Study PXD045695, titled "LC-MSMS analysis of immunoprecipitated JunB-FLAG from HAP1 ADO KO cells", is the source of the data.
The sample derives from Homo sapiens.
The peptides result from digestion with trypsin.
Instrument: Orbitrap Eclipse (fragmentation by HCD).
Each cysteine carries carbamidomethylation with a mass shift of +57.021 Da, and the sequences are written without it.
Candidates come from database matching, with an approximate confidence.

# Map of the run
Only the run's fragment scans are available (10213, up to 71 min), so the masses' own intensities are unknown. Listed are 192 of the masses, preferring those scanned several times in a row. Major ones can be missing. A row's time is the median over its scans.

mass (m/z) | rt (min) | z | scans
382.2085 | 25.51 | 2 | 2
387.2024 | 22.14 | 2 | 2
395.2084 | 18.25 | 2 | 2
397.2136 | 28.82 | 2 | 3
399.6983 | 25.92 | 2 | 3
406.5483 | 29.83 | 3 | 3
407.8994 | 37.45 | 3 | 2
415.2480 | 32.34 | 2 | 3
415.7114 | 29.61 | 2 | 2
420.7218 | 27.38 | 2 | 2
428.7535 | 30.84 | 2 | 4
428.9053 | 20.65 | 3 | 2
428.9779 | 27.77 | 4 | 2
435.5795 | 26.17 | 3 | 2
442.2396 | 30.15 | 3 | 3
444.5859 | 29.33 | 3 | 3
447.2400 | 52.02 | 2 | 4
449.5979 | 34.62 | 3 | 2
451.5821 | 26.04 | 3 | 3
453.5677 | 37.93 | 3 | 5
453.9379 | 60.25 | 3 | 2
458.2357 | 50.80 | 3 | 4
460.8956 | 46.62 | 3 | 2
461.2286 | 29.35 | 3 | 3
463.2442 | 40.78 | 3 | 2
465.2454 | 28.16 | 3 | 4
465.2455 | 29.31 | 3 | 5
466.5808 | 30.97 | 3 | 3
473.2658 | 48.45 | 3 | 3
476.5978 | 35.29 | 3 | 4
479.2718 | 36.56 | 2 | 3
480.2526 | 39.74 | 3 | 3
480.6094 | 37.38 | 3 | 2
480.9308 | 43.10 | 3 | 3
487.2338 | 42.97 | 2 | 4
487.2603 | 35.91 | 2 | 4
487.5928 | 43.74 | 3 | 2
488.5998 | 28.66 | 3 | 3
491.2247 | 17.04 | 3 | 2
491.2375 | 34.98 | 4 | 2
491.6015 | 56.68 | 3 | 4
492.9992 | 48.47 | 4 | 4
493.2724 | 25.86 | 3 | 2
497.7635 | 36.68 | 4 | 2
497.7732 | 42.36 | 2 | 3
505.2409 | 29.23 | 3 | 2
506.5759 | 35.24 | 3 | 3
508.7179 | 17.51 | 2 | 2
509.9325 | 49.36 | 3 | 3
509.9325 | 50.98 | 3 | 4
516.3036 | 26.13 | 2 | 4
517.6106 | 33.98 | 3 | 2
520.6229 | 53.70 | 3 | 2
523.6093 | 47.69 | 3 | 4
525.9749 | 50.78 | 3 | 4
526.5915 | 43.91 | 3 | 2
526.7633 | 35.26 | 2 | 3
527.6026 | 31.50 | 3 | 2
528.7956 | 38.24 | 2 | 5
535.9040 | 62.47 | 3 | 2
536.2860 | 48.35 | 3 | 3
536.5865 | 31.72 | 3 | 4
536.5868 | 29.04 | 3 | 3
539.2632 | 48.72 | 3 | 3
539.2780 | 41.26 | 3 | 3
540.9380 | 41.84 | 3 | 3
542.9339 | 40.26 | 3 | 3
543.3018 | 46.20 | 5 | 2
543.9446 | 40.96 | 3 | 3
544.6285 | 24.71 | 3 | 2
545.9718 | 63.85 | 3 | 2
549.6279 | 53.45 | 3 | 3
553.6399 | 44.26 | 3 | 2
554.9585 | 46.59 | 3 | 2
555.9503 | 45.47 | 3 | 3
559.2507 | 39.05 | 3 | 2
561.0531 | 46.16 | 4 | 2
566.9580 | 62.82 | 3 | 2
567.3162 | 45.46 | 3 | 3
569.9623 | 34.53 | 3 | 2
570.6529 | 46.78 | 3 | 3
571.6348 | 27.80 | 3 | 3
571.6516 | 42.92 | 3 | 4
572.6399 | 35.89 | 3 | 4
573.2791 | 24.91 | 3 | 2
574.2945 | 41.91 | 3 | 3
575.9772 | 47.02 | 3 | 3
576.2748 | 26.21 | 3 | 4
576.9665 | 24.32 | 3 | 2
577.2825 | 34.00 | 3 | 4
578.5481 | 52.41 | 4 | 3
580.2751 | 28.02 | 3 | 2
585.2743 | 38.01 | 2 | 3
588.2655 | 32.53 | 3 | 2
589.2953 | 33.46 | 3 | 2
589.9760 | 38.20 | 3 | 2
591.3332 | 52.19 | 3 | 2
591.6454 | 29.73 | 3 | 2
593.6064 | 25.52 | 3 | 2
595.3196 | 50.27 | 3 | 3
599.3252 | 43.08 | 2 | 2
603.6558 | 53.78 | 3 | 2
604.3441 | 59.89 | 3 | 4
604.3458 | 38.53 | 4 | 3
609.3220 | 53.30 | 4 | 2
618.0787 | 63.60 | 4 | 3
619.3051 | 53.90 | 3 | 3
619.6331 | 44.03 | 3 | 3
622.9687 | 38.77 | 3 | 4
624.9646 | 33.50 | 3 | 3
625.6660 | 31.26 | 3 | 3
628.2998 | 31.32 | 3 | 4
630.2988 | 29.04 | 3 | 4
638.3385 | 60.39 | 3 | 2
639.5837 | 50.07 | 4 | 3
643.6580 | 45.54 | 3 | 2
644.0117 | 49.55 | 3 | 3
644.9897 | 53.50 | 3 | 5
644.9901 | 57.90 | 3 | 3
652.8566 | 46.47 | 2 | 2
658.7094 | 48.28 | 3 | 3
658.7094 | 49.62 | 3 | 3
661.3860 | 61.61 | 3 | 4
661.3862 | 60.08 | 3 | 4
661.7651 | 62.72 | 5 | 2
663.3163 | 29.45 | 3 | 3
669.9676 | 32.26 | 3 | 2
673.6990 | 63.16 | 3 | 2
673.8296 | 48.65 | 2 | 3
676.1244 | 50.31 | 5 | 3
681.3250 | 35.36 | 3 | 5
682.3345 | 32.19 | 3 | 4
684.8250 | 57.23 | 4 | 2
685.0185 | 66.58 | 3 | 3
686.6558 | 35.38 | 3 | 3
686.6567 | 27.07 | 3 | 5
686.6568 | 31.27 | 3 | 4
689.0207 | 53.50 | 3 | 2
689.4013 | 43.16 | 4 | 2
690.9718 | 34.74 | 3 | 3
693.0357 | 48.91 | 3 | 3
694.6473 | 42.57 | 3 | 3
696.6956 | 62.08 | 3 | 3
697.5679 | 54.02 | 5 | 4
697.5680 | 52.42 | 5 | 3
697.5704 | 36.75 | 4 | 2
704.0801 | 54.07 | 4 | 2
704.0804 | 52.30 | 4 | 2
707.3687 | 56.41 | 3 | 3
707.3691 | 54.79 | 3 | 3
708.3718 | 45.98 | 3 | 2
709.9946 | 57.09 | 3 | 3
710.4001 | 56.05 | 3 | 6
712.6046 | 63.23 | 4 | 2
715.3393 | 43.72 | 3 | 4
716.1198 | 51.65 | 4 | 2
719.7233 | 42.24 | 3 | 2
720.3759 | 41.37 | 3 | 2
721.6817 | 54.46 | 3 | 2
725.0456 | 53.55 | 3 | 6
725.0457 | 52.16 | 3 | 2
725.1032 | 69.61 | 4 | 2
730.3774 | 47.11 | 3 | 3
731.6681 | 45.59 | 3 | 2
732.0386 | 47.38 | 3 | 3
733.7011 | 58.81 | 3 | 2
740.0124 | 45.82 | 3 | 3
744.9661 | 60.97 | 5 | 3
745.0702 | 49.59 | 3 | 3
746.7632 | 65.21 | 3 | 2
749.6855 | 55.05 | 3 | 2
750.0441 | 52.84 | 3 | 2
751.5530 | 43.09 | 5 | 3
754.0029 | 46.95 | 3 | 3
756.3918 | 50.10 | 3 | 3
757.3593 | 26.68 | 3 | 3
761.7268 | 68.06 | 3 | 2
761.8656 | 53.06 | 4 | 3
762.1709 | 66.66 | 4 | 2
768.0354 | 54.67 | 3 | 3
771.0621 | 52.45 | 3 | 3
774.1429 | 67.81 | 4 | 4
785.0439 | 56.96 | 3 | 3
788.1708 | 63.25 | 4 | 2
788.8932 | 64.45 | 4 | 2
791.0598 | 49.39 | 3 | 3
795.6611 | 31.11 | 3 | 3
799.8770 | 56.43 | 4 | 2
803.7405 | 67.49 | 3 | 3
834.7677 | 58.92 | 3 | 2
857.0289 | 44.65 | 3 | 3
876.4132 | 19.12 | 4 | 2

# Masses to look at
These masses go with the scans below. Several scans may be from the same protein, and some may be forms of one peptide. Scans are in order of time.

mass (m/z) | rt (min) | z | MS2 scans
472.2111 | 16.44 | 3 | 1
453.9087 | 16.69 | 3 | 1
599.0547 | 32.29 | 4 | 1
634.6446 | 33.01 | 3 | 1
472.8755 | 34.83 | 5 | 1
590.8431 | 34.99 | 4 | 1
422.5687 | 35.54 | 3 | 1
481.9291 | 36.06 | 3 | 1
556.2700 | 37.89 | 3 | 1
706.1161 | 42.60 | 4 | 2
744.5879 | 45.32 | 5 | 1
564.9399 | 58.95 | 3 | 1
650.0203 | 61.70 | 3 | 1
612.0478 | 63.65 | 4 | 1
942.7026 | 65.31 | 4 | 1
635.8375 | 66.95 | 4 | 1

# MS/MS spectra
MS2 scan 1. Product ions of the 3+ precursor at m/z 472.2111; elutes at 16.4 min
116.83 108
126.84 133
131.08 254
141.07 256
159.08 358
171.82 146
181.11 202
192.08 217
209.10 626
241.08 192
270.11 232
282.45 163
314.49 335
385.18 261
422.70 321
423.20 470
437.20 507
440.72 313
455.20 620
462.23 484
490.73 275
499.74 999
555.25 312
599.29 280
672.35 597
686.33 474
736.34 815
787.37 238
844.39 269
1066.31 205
Rank 1: GTEEGPGTSHTEGR, 99%
What each peak is: 131.08 a2 | 141.07 b2-H2O | 159.08 b2 | 270.11 b3-H2O | 385.18 y7-H2O 2+ | 422.70 y8 2+ | 462.23 y4 | 490.73 y10-H2O 2+ | 499.74 y10 2+ | 555.25 y11-H2O 2+ | 599.29 y5 | 686.33 y6 | 787.37 y7 | 844.39 y8

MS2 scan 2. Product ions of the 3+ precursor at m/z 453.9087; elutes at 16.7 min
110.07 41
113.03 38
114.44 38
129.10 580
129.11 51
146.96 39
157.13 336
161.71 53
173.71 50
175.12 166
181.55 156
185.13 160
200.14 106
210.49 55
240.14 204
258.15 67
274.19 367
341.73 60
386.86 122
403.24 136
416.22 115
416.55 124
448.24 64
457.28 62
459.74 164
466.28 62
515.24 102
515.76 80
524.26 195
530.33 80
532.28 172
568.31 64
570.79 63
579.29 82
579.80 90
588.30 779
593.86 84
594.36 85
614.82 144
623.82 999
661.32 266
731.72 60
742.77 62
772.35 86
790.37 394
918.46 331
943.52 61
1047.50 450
Rank 1: LAKEKEEEEVR, 99%
What each peak is: 157.13 a2 | 175.12 y1 | 185.13 b2 | 200.14 internal AK | 240.14 internal KE-H2O | 258.15 internal KE | 274.19 y2 | 403.24 y3 | 416.22 y10 3+ | 416.55 y10 3+ isotope | 448.24 precursor-NH3 3+ | 457.28 internal AKEK | 459.74 y7 2+ | 524.26 y8 2+ | 532.28 y4 | 579.29 y9-H2O 2+ | 579.80 y9-NH3 2+ | 588.30 y9 2+ | 614.82 y10-H2O 2+ | 623.82 y10 2+ | 661.32 y5 | 772.35 y6-H2O | 790.37 y6 | 918.46 y7 | 1047.50 y8

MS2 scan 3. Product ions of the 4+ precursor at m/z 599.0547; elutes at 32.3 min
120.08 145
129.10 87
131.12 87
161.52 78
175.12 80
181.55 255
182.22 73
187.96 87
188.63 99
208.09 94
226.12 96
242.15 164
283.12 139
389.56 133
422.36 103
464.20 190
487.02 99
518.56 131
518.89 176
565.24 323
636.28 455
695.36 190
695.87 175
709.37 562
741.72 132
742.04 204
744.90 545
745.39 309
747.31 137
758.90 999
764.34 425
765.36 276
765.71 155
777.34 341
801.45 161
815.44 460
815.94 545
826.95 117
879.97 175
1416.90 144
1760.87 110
Rank 1: VALGREQSAREGYVLQATCER, 90%
What each peak is: 175.12 y1 | 242.15 internal LQ | 283.12 y4 2+ | 464.20 y3 | 565.24 y4 | 636.28 y5 | 709.37 b13 2+ | 741.72 y19 3+ | 747.31 y6-NH3 | 758.90 b14 2+ | 764.34 y6 | 815.44 b15 2+ | 815.94 b15 2+ isotope

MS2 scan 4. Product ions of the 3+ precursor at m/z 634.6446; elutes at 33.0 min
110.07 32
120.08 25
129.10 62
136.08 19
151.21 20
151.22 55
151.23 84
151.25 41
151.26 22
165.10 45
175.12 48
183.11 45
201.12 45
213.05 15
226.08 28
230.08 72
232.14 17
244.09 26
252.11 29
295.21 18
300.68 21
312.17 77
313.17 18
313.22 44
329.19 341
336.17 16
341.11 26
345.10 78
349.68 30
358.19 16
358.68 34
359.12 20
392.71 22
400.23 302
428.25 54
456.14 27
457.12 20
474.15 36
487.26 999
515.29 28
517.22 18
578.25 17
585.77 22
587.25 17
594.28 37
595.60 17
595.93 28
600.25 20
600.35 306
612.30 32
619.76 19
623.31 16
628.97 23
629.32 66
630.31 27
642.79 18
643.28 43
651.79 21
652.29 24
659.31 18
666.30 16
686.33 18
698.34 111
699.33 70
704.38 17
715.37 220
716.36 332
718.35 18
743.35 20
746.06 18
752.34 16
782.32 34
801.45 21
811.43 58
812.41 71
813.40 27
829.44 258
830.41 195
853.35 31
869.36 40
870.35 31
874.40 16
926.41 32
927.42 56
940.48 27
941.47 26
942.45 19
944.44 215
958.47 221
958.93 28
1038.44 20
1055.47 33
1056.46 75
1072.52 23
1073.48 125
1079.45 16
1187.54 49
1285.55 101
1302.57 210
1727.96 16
Rank 1: KALDSNSLENDDLSAPGR, 99%
What each peak is: 165.10 y3 2+ | 175.12 y1 | 183.11 b2-NH3 | 201.12 internal SL | 226.08 internal EN-H2O | 230.08 internal ND | 232.14 y2 | 244.09 internal EN | 295.21 b3-H2O | 300.68 y6 2+ | 312.17 y3-NH3 | 313.22 b3 | 329.19 y3 | 341.11 internal END-H2O | 345.10 internal NDD | 349.68 b7-H2O 2+ | 358.19 y7 2+ | 358.68 b7 2+ | 359.12 internal END | 400.23 y4 | 428.25 b4 | 474.15 internal ENDD | 487.26 y5 | 515.29 b5 | 585.77 b11-NH3 2+ | 594.28 b11 2+ | 600.35 y6 | 612.30 b6-NH3 | 628.97 precursor-NH3 3+ | 629.32 b6 | 642.79 b12-H2O 2+ | 643.28 b12-NH3 2+ | 651.79 b12 2+ | 652.29 b12 2+ isotope | 698.34 b7-H2O | 699.33 b7-NH3 | 715.37 y7 | 716.36 b7 | 743.35 b14-NH3 2+ | 801.45 a8 | 811.43 b8-H2O | 812.41 b8-NH3 | 829.44 b8 | 830.41 y8 | 927.42 y9-NH3 | 940.48 b9-H2O | 941.47 b9-NH3 | 944.44 y9 | 958.47 b9 | 1055.47 y10-H2O | 1056.46 y10-NH3 | 1072.52 b10 | 1073.48 y10 | 1187.54 b11 | 1285.55 b12-NH3 | 1302.57 b12

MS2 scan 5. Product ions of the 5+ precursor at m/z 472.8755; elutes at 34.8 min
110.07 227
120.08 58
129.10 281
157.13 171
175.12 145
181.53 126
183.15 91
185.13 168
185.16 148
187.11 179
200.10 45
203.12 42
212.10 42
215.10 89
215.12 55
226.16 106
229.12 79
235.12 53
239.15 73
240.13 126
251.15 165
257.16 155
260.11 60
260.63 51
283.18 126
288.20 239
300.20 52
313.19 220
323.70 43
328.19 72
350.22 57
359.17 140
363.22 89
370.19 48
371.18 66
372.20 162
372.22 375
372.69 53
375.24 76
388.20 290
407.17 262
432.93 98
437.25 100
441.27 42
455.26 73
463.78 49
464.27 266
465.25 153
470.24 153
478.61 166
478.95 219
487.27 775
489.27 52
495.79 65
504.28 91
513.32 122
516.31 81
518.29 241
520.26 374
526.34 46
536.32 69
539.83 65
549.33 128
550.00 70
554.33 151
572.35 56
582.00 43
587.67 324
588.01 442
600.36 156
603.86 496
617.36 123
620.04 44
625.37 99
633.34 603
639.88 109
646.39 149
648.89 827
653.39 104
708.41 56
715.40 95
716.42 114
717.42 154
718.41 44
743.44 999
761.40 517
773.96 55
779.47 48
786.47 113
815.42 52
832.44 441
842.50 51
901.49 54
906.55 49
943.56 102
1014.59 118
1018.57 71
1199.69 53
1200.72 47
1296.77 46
Rank 1: KQMVIDVLHPGKATVPKTEIR, 99%
What each peak is: 110.07 Imm-H | 120.08 b2-H2O 2+ | 175.12 y1 | 187.11 internal DV-CO | 215.10 internal DV | 226.16 internal PK | 229.12 internal ID | 235.12 internal HP | 239.15 b2-H2O | 240.13 b2-NH3 | 251.15 internal LH | 257.16 b2 | 260.11 internal QM | 283.18 internal PGK | 288.20 y2 | 323.70 y5 2+ | 328.19 internal VID | 350.22 internal VLH | 359.17 internal QMV | 363.22 y6-H2O 2+ | 370.19 b3-H2O | 371.18 b3-NH3 | 372.22 y6 2+ | 388.20 b3 | 432.93 y12 3+ | 441.27 internal IDVL | 455.26 b8-H2O 2+ | 463.78 y8-NH3 2+ | 464.27 b8 2+ | 465.25 internal DVLH | 470.24 b4-NH3 | 478.61 y13 3+ | 478.95 y13 3+ isotope | 487.27 b4 | 516.31 y14 3+ | 518.29 y4 | 549.33 y15 3+ | 554.33 internal PGKATV | 587.67 y16 3+ | 588.01 y16 3+ isotope | 600.36 b5 | 625.37 y17 3+ | 639.88 y12-H2O 2+ | 646.39 y5 | 648.89 y12 2+ | 708.41 y13-H2O 2+ | 717.42 y13 2+ | 743.44 y6 | 773.96 y14 2+ | 842.50 y7 | 943.56 y8 | 1014.59 y9 | 1296.77 y12

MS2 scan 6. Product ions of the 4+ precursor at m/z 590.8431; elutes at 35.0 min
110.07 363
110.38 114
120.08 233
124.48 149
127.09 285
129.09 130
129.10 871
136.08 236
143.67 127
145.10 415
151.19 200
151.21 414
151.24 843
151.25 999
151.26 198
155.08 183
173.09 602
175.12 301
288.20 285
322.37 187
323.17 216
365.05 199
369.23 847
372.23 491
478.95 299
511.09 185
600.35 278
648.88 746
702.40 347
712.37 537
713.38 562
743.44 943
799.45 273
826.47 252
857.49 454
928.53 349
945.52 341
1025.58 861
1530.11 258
The same neutral mass as scan 5, at another charge and at about the same time. Recurring here: that scan's b5, y1, y2, y6, y6 2+ and y12 2+.
Rank 1: KQMVIDVLHPGKATVPKTEIR, 90%
What each peak is: 110.07 Imm-H | 120.08 b2-H2O 2+ | 175.12 y1 | 288.20 y2 | 372.23 y6 2+ | 600.35 b5 | 648.88 y12 2+ | 743.44 y6 | 928.53 y17-H2O 2+

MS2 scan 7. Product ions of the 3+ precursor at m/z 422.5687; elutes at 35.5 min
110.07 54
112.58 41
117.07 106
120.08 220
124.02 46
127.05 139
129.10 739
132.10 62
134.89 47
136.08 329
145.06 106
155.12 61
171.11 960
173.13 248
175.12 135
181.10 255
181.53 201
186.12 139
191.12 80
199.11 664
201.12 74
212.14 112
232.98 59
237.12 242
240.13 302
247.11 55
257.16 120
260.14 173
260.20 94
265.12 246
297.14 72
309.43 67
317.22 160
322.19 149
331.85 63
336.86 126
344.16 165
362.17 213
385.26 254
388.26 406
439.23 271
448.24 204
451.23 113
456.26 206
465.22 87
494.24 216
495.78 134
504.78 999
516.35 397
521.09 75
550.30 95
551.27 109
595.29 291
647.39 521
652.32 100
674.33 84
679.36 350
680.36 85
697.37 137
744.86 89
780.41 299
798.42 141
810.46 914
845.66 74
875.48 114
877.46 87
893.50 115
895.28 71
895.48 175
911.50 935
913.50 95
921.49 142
Rank 1: GSIPTYMKAGKL, 99%
What each peak is: 117.07 a2 | 127.05 b2-H2O | 132.10 y1 | 136.08 Imm-Y | 145.06 b2 | 240.13 b3-H2O | 257.16 internal KAG | 260.20 y2 | 317.22 y3 | 336.86 y9 3+ | 344.16 internal PTY-H2O | 362.17 internal PTY | 385.26 internal KAGK | 388.26 y4 | 456.26 y8 2+ | 494.24 internal YMKA | 495.78 y9-H2O 2+ | 504.78 y9 2+ | 516.35 y5 | 647.39 y6 | 810.46 y7 | 893.50 y8-H2O | 911.50 y8

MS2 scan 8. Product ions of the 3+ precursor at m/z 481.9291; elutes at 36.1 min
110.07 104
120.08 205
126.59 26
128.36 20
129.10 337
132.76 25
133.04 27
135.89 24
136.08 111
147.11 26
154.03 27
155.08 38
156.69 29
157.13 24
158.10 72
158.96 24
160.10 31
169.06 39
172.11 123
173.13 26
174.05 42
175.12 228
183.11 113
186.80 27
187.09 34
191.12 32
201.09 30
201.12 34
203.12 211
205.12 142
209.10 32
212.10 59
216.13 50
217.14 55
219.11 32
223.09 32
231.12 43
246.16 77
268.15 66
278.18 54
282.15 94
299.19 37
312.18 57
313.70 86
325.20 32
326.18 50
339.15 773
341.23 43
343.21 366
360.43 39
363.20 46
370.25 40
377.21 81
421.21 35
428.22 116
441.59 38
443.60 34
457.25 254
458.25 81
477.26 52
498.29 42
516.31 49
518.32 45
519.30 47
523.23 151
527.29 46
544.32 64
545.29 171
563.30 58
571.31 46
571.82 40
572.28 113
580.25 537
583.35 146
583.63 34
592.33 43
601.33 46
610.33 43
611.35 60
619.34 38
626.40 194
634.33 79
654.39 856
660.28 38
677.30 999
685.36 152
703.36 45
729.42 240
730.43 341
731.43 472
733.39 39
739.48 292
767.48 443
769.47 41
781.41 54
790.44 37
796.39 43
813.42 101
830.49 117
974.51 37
Rank 1: ALRELALPGCTSR, 99%
What each peak is: 133.04 Imm-C(cam) | 157.13 a2 | 175.12 y1 | 339.15 y6 2+ | 341.23 b3 | 363.20 y3 | 458.25 y12 3+ | 523.23 y4 | 580.25 y5 | 583.35 b5 | 626.40 a6 | 654.39 b6 | 660.28 y6-NH3 | 677.30 y6 | 739.48 a7 | 767.48 b7 | 974.51 y9

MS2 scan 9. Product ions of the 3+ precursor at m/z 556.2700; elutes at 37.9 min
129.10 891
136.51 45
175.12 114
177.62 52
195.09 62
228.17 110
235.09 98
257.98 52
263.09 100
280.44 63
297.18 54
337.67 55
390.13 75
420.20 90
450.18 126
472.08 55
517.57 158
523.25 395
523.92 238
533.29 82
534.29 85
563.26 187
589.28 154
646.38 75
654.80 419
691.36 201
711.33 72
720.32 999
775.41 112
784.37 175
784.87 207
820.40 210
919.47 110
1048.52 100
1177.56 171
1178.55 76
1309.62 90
Rank 1: VKMMEEVEKLCDR, 99%
What each peak is: 175.12 y1 | 228.17 b2 | 235.09 internal MM-CO | 263.09 internal MM | 337.67 y5-NH3 2+ | 390.13 internal MEE | 450.18 y3 | 523.25 y12 3+ | 563.26 y4 | 589.28 y9 2+ | 654.80 y10 2+ | 691.36 y5 | 711.33 y11-H2O 2+ | 720.32 y11 2+ | 784.37 y12 2+ | 784.87 y12 2+ isotope | 820.40 y6 | 919.47 y7 | 1048.52 y8 | 1177.56 y9

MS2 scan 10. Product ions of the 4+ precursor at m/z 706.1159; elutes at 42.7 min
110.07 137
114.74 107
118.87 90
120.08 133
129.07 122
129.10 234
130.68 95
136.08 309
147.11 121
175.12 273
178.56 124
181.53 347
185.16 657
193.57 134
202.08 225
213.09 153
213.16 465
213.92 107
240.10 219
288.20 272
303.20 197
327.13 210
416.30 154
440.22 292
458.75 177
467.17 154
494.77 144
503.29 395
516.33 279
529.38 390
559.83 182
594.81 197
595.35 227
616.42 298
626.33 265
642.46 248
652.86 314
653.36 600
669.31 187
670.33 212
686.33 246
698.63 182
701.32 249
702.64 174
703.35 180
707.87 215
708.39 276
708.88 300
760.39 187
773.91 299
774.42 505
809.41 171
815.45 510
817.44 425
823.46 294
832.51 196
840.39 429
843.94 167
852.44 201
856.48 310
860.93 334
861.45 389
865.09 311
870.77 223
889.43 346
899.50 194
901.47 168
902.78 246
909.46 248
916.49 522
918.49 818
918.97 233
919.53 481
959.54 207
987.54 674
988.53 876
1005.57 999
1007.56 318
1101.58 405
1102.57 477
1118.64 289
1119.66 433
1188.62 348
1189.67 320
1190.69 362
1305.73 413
Rank 1: VLFRPSDTANSSNQDALSSNTSLKLR, 99%
What each peak is: 120.08 Imm-F | 175.12 y1 | 185.16 a2 | 202.08 internal NS | 213.16 b2 | 288.20 y2 | 416.30 y3 | 458.75 b8 2+ | 494.77 y9-NH3 2+ | 503.29 y9 2+ | 516.33 b4 | 529.38 y4 | 559.83 y10 2+ | 594.81 b11 2+ | 595.35 y11 2+ | 616.42 y5 | 652.86 y12 2+ | 686.33 b13-H2O 2+ | 708.39 y13-NH3 2+ | 708.88 y13-NH3 2+ isotope | 773.91 y14 2+ | 774.42 y14 2+ isotope | 815.45 b7 | 817.44 y15 2+ | 852.44 y16-NH3 2+ | 860.93 y16 2+ | 909.46 y17-NH3 2+ | 916.49 b8 | 987.54 b9 | 988.53 y9-NH3 | 1005.57 y9 | 1101.58 b10 | 1102.57 b10 isotope | 1118.64 y10 | 1188.62 b11

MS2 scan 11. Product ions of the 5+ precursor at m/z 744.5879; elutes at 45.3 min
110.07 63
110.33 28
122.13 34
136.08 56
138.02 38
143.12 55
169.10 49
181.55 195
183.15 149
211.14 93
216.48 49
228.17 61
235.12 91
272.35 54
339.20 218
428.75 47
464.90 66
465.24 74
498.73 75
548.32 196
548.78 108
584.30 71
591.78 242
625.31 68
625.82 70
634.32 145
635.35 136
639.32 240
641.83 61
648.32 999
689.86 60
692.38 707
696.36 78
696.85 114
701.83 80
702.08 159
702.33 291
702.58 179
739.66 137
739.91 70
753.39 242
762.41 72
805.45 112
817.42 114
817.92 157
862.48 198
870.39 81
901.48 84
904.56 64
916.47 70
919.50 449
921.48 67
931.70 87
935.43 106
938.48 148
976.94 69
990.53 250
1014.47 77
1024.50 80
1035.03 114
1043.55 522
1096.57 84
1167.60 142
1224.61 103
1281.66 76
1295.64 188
Rank 1: HPEKQGSYSPALPLQPLGGHKGTGYQAGGLGSPYLR, 90%
What each peak is: 110.07 Imm-H | 136.08 Imm-Y | 169.10 internal PA | 183.15 internal LP-CO | 211.14 internal LP | 235.12 b2 | 339.20 internal PLQ | 464.90 b13 3+ | 465.24 b13 3+ isotope | 498.73 b9-H2O 2+ | 548.32 y4 | 591.78 b11 2+ | 635.35 y5 | 639.32 b12-H2O 2+ | 648.32 b12 2+ | 692.38 y6 | 696.85 b13 2+ | 753.39 b14 2+ | 805.45 y7 | 817.42 b15 2+ | 817.92 b15 2+ isotope | 862.48 y8 | 919.50 y9 | 938.48 y19 2+ | 990.53 y10 | 1014.47 b9 | 1035.03 y21-NH3 2+ | 1043.55 y21 2+ | 1281.66 y12 | 1295.64 b12

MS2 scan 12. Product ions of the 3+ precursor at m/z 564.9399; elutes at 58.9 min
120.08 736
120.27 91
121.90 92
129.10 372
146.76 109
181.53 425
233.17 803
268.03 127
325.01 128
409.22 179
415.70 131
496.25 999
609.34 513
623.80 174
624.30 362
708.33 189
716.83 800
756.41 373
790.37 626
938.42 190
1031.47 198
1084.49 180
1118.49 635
Rank 1: LFGEKSCDFLSSFR, 99%
What each peak is: 120.08 Imm-F | 233.17 a2 | 409.22 y3 | 496.25 y4 | 609.34 y5 | 623.80 y10 2+ | 708.33 y12-NH3 2+ | 716.83 y12 2+ | 756.41 y6 | 790.37 y13 2+ | 1031.47 y8 | 1084.49 b9 | 1118.49 y9

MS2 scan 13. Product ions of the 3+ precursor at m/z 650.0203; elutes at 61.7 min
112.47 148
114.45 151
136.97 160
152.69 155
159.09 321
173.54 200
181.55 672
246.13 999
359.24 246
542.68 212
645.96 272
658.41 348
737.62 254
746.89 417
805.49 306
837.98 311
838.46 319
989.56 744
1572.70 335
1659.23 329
Rank 1: CINITKQTPSFWILAR, 90%
What each peak is: 159.09 Imm-W | 246.13 a2 | 359.24 y3 | 658.41 y5 | 837.98 y14 2+ | 989.56 y8

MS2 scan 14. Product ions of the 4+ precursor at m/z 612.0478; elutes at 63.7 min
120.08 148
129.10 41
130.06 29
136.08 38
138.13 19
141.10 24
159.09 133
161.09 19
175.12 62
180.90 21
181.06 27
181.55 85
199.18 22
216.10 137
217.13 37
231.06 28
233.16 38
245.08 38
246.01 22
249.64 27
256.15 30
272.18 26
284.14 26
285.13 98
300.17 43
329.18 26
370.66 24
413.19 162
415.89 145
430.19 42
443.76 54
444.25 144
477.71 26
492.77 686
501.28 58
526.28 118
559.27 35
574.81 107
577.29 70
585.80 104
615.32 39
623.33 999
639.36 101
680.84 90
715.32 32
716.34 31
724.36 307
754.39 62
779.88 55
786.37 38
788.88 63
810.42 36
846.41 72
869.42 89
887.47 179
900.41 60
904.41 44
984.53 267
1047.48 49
Rank 1: FHQLLDDESDPFDILREAER, 99%
What each peak is: 120.08 Imm-F | 175.12 y1 | 231.06 internal DD | 245.08 internal DE | 285.13 b2 | 413.19 b3 | 415.89 y10 3+ | 443.76 y7 2+ | 501.28 y8 2+ | 526.28 b4 | 574.81 y9 2+ | 623.33 y10 2+ | 639.36 b5 | 680.84 y11 2+ | 724.36 y12 2+ | 754.39 b6 | 779.88 y13-H2O 2+ | 788.88 y13 2+ | 846.41 y14 2+ | 869.42 b7

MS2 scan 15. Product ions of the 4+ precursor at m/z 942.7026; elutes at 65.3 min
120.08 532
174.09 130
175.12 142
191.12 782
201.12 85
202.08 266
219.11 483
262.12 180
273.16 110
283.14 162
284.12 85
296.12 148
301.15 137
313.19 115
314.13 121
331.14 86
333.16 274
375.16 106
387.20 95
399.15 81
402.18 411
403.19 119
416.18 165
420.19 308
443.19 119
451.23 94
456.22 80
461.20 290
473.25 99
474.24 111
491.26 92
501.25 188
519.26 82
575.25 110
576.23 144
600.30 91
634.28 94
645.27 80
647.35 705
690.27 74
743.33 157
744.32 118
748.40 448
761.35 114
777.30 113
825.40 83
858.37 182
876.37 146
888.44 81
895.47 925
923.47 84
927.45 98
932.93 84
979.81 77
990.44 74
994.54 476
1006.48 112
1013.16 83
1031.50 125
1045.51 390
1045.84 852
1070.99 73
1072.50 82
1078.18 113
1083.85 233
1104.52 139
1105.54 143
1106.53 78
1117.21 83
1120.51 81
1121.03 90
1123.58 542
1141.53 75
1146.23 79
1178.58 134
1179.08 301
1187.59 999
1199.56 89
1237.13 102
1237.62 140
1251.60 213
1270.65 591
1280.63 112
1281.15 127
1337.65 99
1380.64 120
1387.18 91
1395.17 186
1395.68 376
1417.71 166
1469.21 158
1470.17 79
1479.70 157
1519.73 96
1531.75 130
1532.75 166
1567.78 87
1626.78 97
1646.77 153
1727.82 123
Rank 1: AFNSVDPTFDNSVPSKSEAKDNFFEVFTPVFER, 99%
What each peak is: 120.08 Imm-F | 174.09 internal NS-CO | 175.12 y1 | 191.12 a2 | 202.08 internal NS | 219.11 b2 | 262.12 internal FN | 283.14 internal NSV-H2O | 296.12 internal DPT-H2O | 301.15 internal NSV | 313.19 internal PSK | 314.13 internal DPT | 333.16 b3 | 402.18 b4-H2O | 416.18 internal NSVD | 420.19 b4 | 451.23 y3 | 461.20 internal DPTF | 491.26 a5 | 501.25 b5-H2O | 519.26 b5 | 575.25 internal PTFDN | 600.30 internal PSKSEA | 634.28 b6 | 647.35 y5 | 748.40 y6 | 895.47 y7 | 923.47 y15 2+ | 994.54 y8 | 1013.16 y26 3+ | 1031.50 y17 2+ | 1045.51 y27 3+ | 1045.84 y27 3+ isotope | 1083.85 y28 3+ | 1106.53 b30 3+ | 1123.58 y9 | 1178.58 y20-H2O 2+ | 1179.08 y20-NH3 2+ | 1187.59 y20 2+ | 1237.13 y21 2+ | 1270.65 y10 | 1280.63 y22 2+ | 1337.65 y23 2+ | 1395.17 y24 2+ | 1417.71 y11 | 1531.75 y12 | 1532.75 y12 isotope | 1646.77 y13

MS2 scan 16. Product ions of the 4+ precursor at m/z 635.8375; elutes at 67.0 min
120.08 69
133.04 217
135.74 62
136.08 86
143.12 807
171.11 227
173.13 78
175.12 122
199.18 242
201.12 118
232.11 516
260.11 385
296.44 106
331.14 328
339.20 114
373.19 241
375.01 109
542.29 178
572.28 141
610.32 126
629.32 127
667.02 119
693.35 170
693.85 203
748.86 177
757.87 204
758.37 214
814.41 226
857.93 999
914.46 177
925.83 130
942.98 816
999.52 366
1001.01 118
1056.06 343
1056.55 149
Rank 1: GICVLLGISLEDTQKELEHMVR, 99%
What each peak is: 133.04 Imm-C(cam) | 143.12 a2 | 171.11 b2 | 173.13 internal IS-CO | 175.12 y1 | 201.12 internal IS | 232.11 internal CV-CO | 260.11 internal CV | 331.14 b3 | 373.19 internal ICV | 542.29 y4 | 572.28 y14 3+ | 693.35 y11 2+ | 693.85 y11 2+ isotope | 748.86 y12-H2O 2+ | 757.87 y12 2+ | 758.37 y12 2+ isotope | 814.41 y13 2+ | 857.93 y14 2+ | 914.46 y15 2+ | 942.98 y16 2+ | 999.52 y17 2+ | 1056.06 y18 2+

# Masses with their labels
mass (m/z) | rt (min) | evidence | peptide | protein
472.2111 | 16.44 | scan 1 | GTEEGPGTSHTEGR | TJAP1
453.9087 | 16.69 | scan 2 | LAKEKEEEEVR | DNAJC2
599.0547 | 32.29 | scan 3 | VALGREQSAREGYVLQATCER | MPRIP
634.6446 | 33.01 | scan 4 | KALDSNSLENDDLSAPGR | LRRFIP1
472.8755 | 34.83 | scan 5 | KQMVIDVLHPGKATVPKTEIR | RPS24
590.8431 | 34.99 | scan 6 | KQMVIDVLHPGKATVPKTEIR | RPS24
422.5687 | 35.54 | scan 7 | GSIPTYMKAGKL | STK38L
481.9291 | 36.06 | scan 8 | ALRELALPGCTSR | C15orf39
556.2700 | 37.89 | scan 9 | VKMMEEVEKLCDR | DNAJC2
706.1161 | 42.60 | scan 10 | VLFRPSDTANSSNQDALSSNTSLKLR | MMGT1
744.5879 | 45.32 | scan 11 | HPEKQGSYSPALPLQPLGGHKGTGYQAGGLGSPYLR | C15orf39
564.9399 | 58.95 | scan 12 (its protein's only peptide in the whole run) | LFGEKSCDFLSSFR | SERPINB6 (rests on one peptide)
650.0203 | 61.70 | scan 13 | CINITKQTPSFWILAR | NAE1
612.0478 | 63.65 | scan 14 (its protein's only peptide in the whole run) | FHQLLDDESDPFDILREAER | HABP4 (rests on one peptide)
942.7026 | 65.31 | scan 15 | AFNSVDPTFDNSVPSKSEAKDNFFEVFTPVFER | DNAJC2
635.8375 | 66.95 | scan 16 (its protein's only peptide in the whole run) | GICVLLGISLEDTQKELEHMVR | DTD1 (rests on one peptide)

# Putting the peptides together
- Scans 2, 9 and 15: 3 peptides of DnaJ homolog subfamily C member 2 (DNAJC2, Q99543). These scans cover residues 156-188, 322-332 and 374-386 of its 621 residues.
- Scans 8 and 11: 2 peptides of Uncharacterized protein C15orf39 (C15orf39, Q6ZRI6). These scans cover residues 291-326 and 883-895 of its 1047 residues.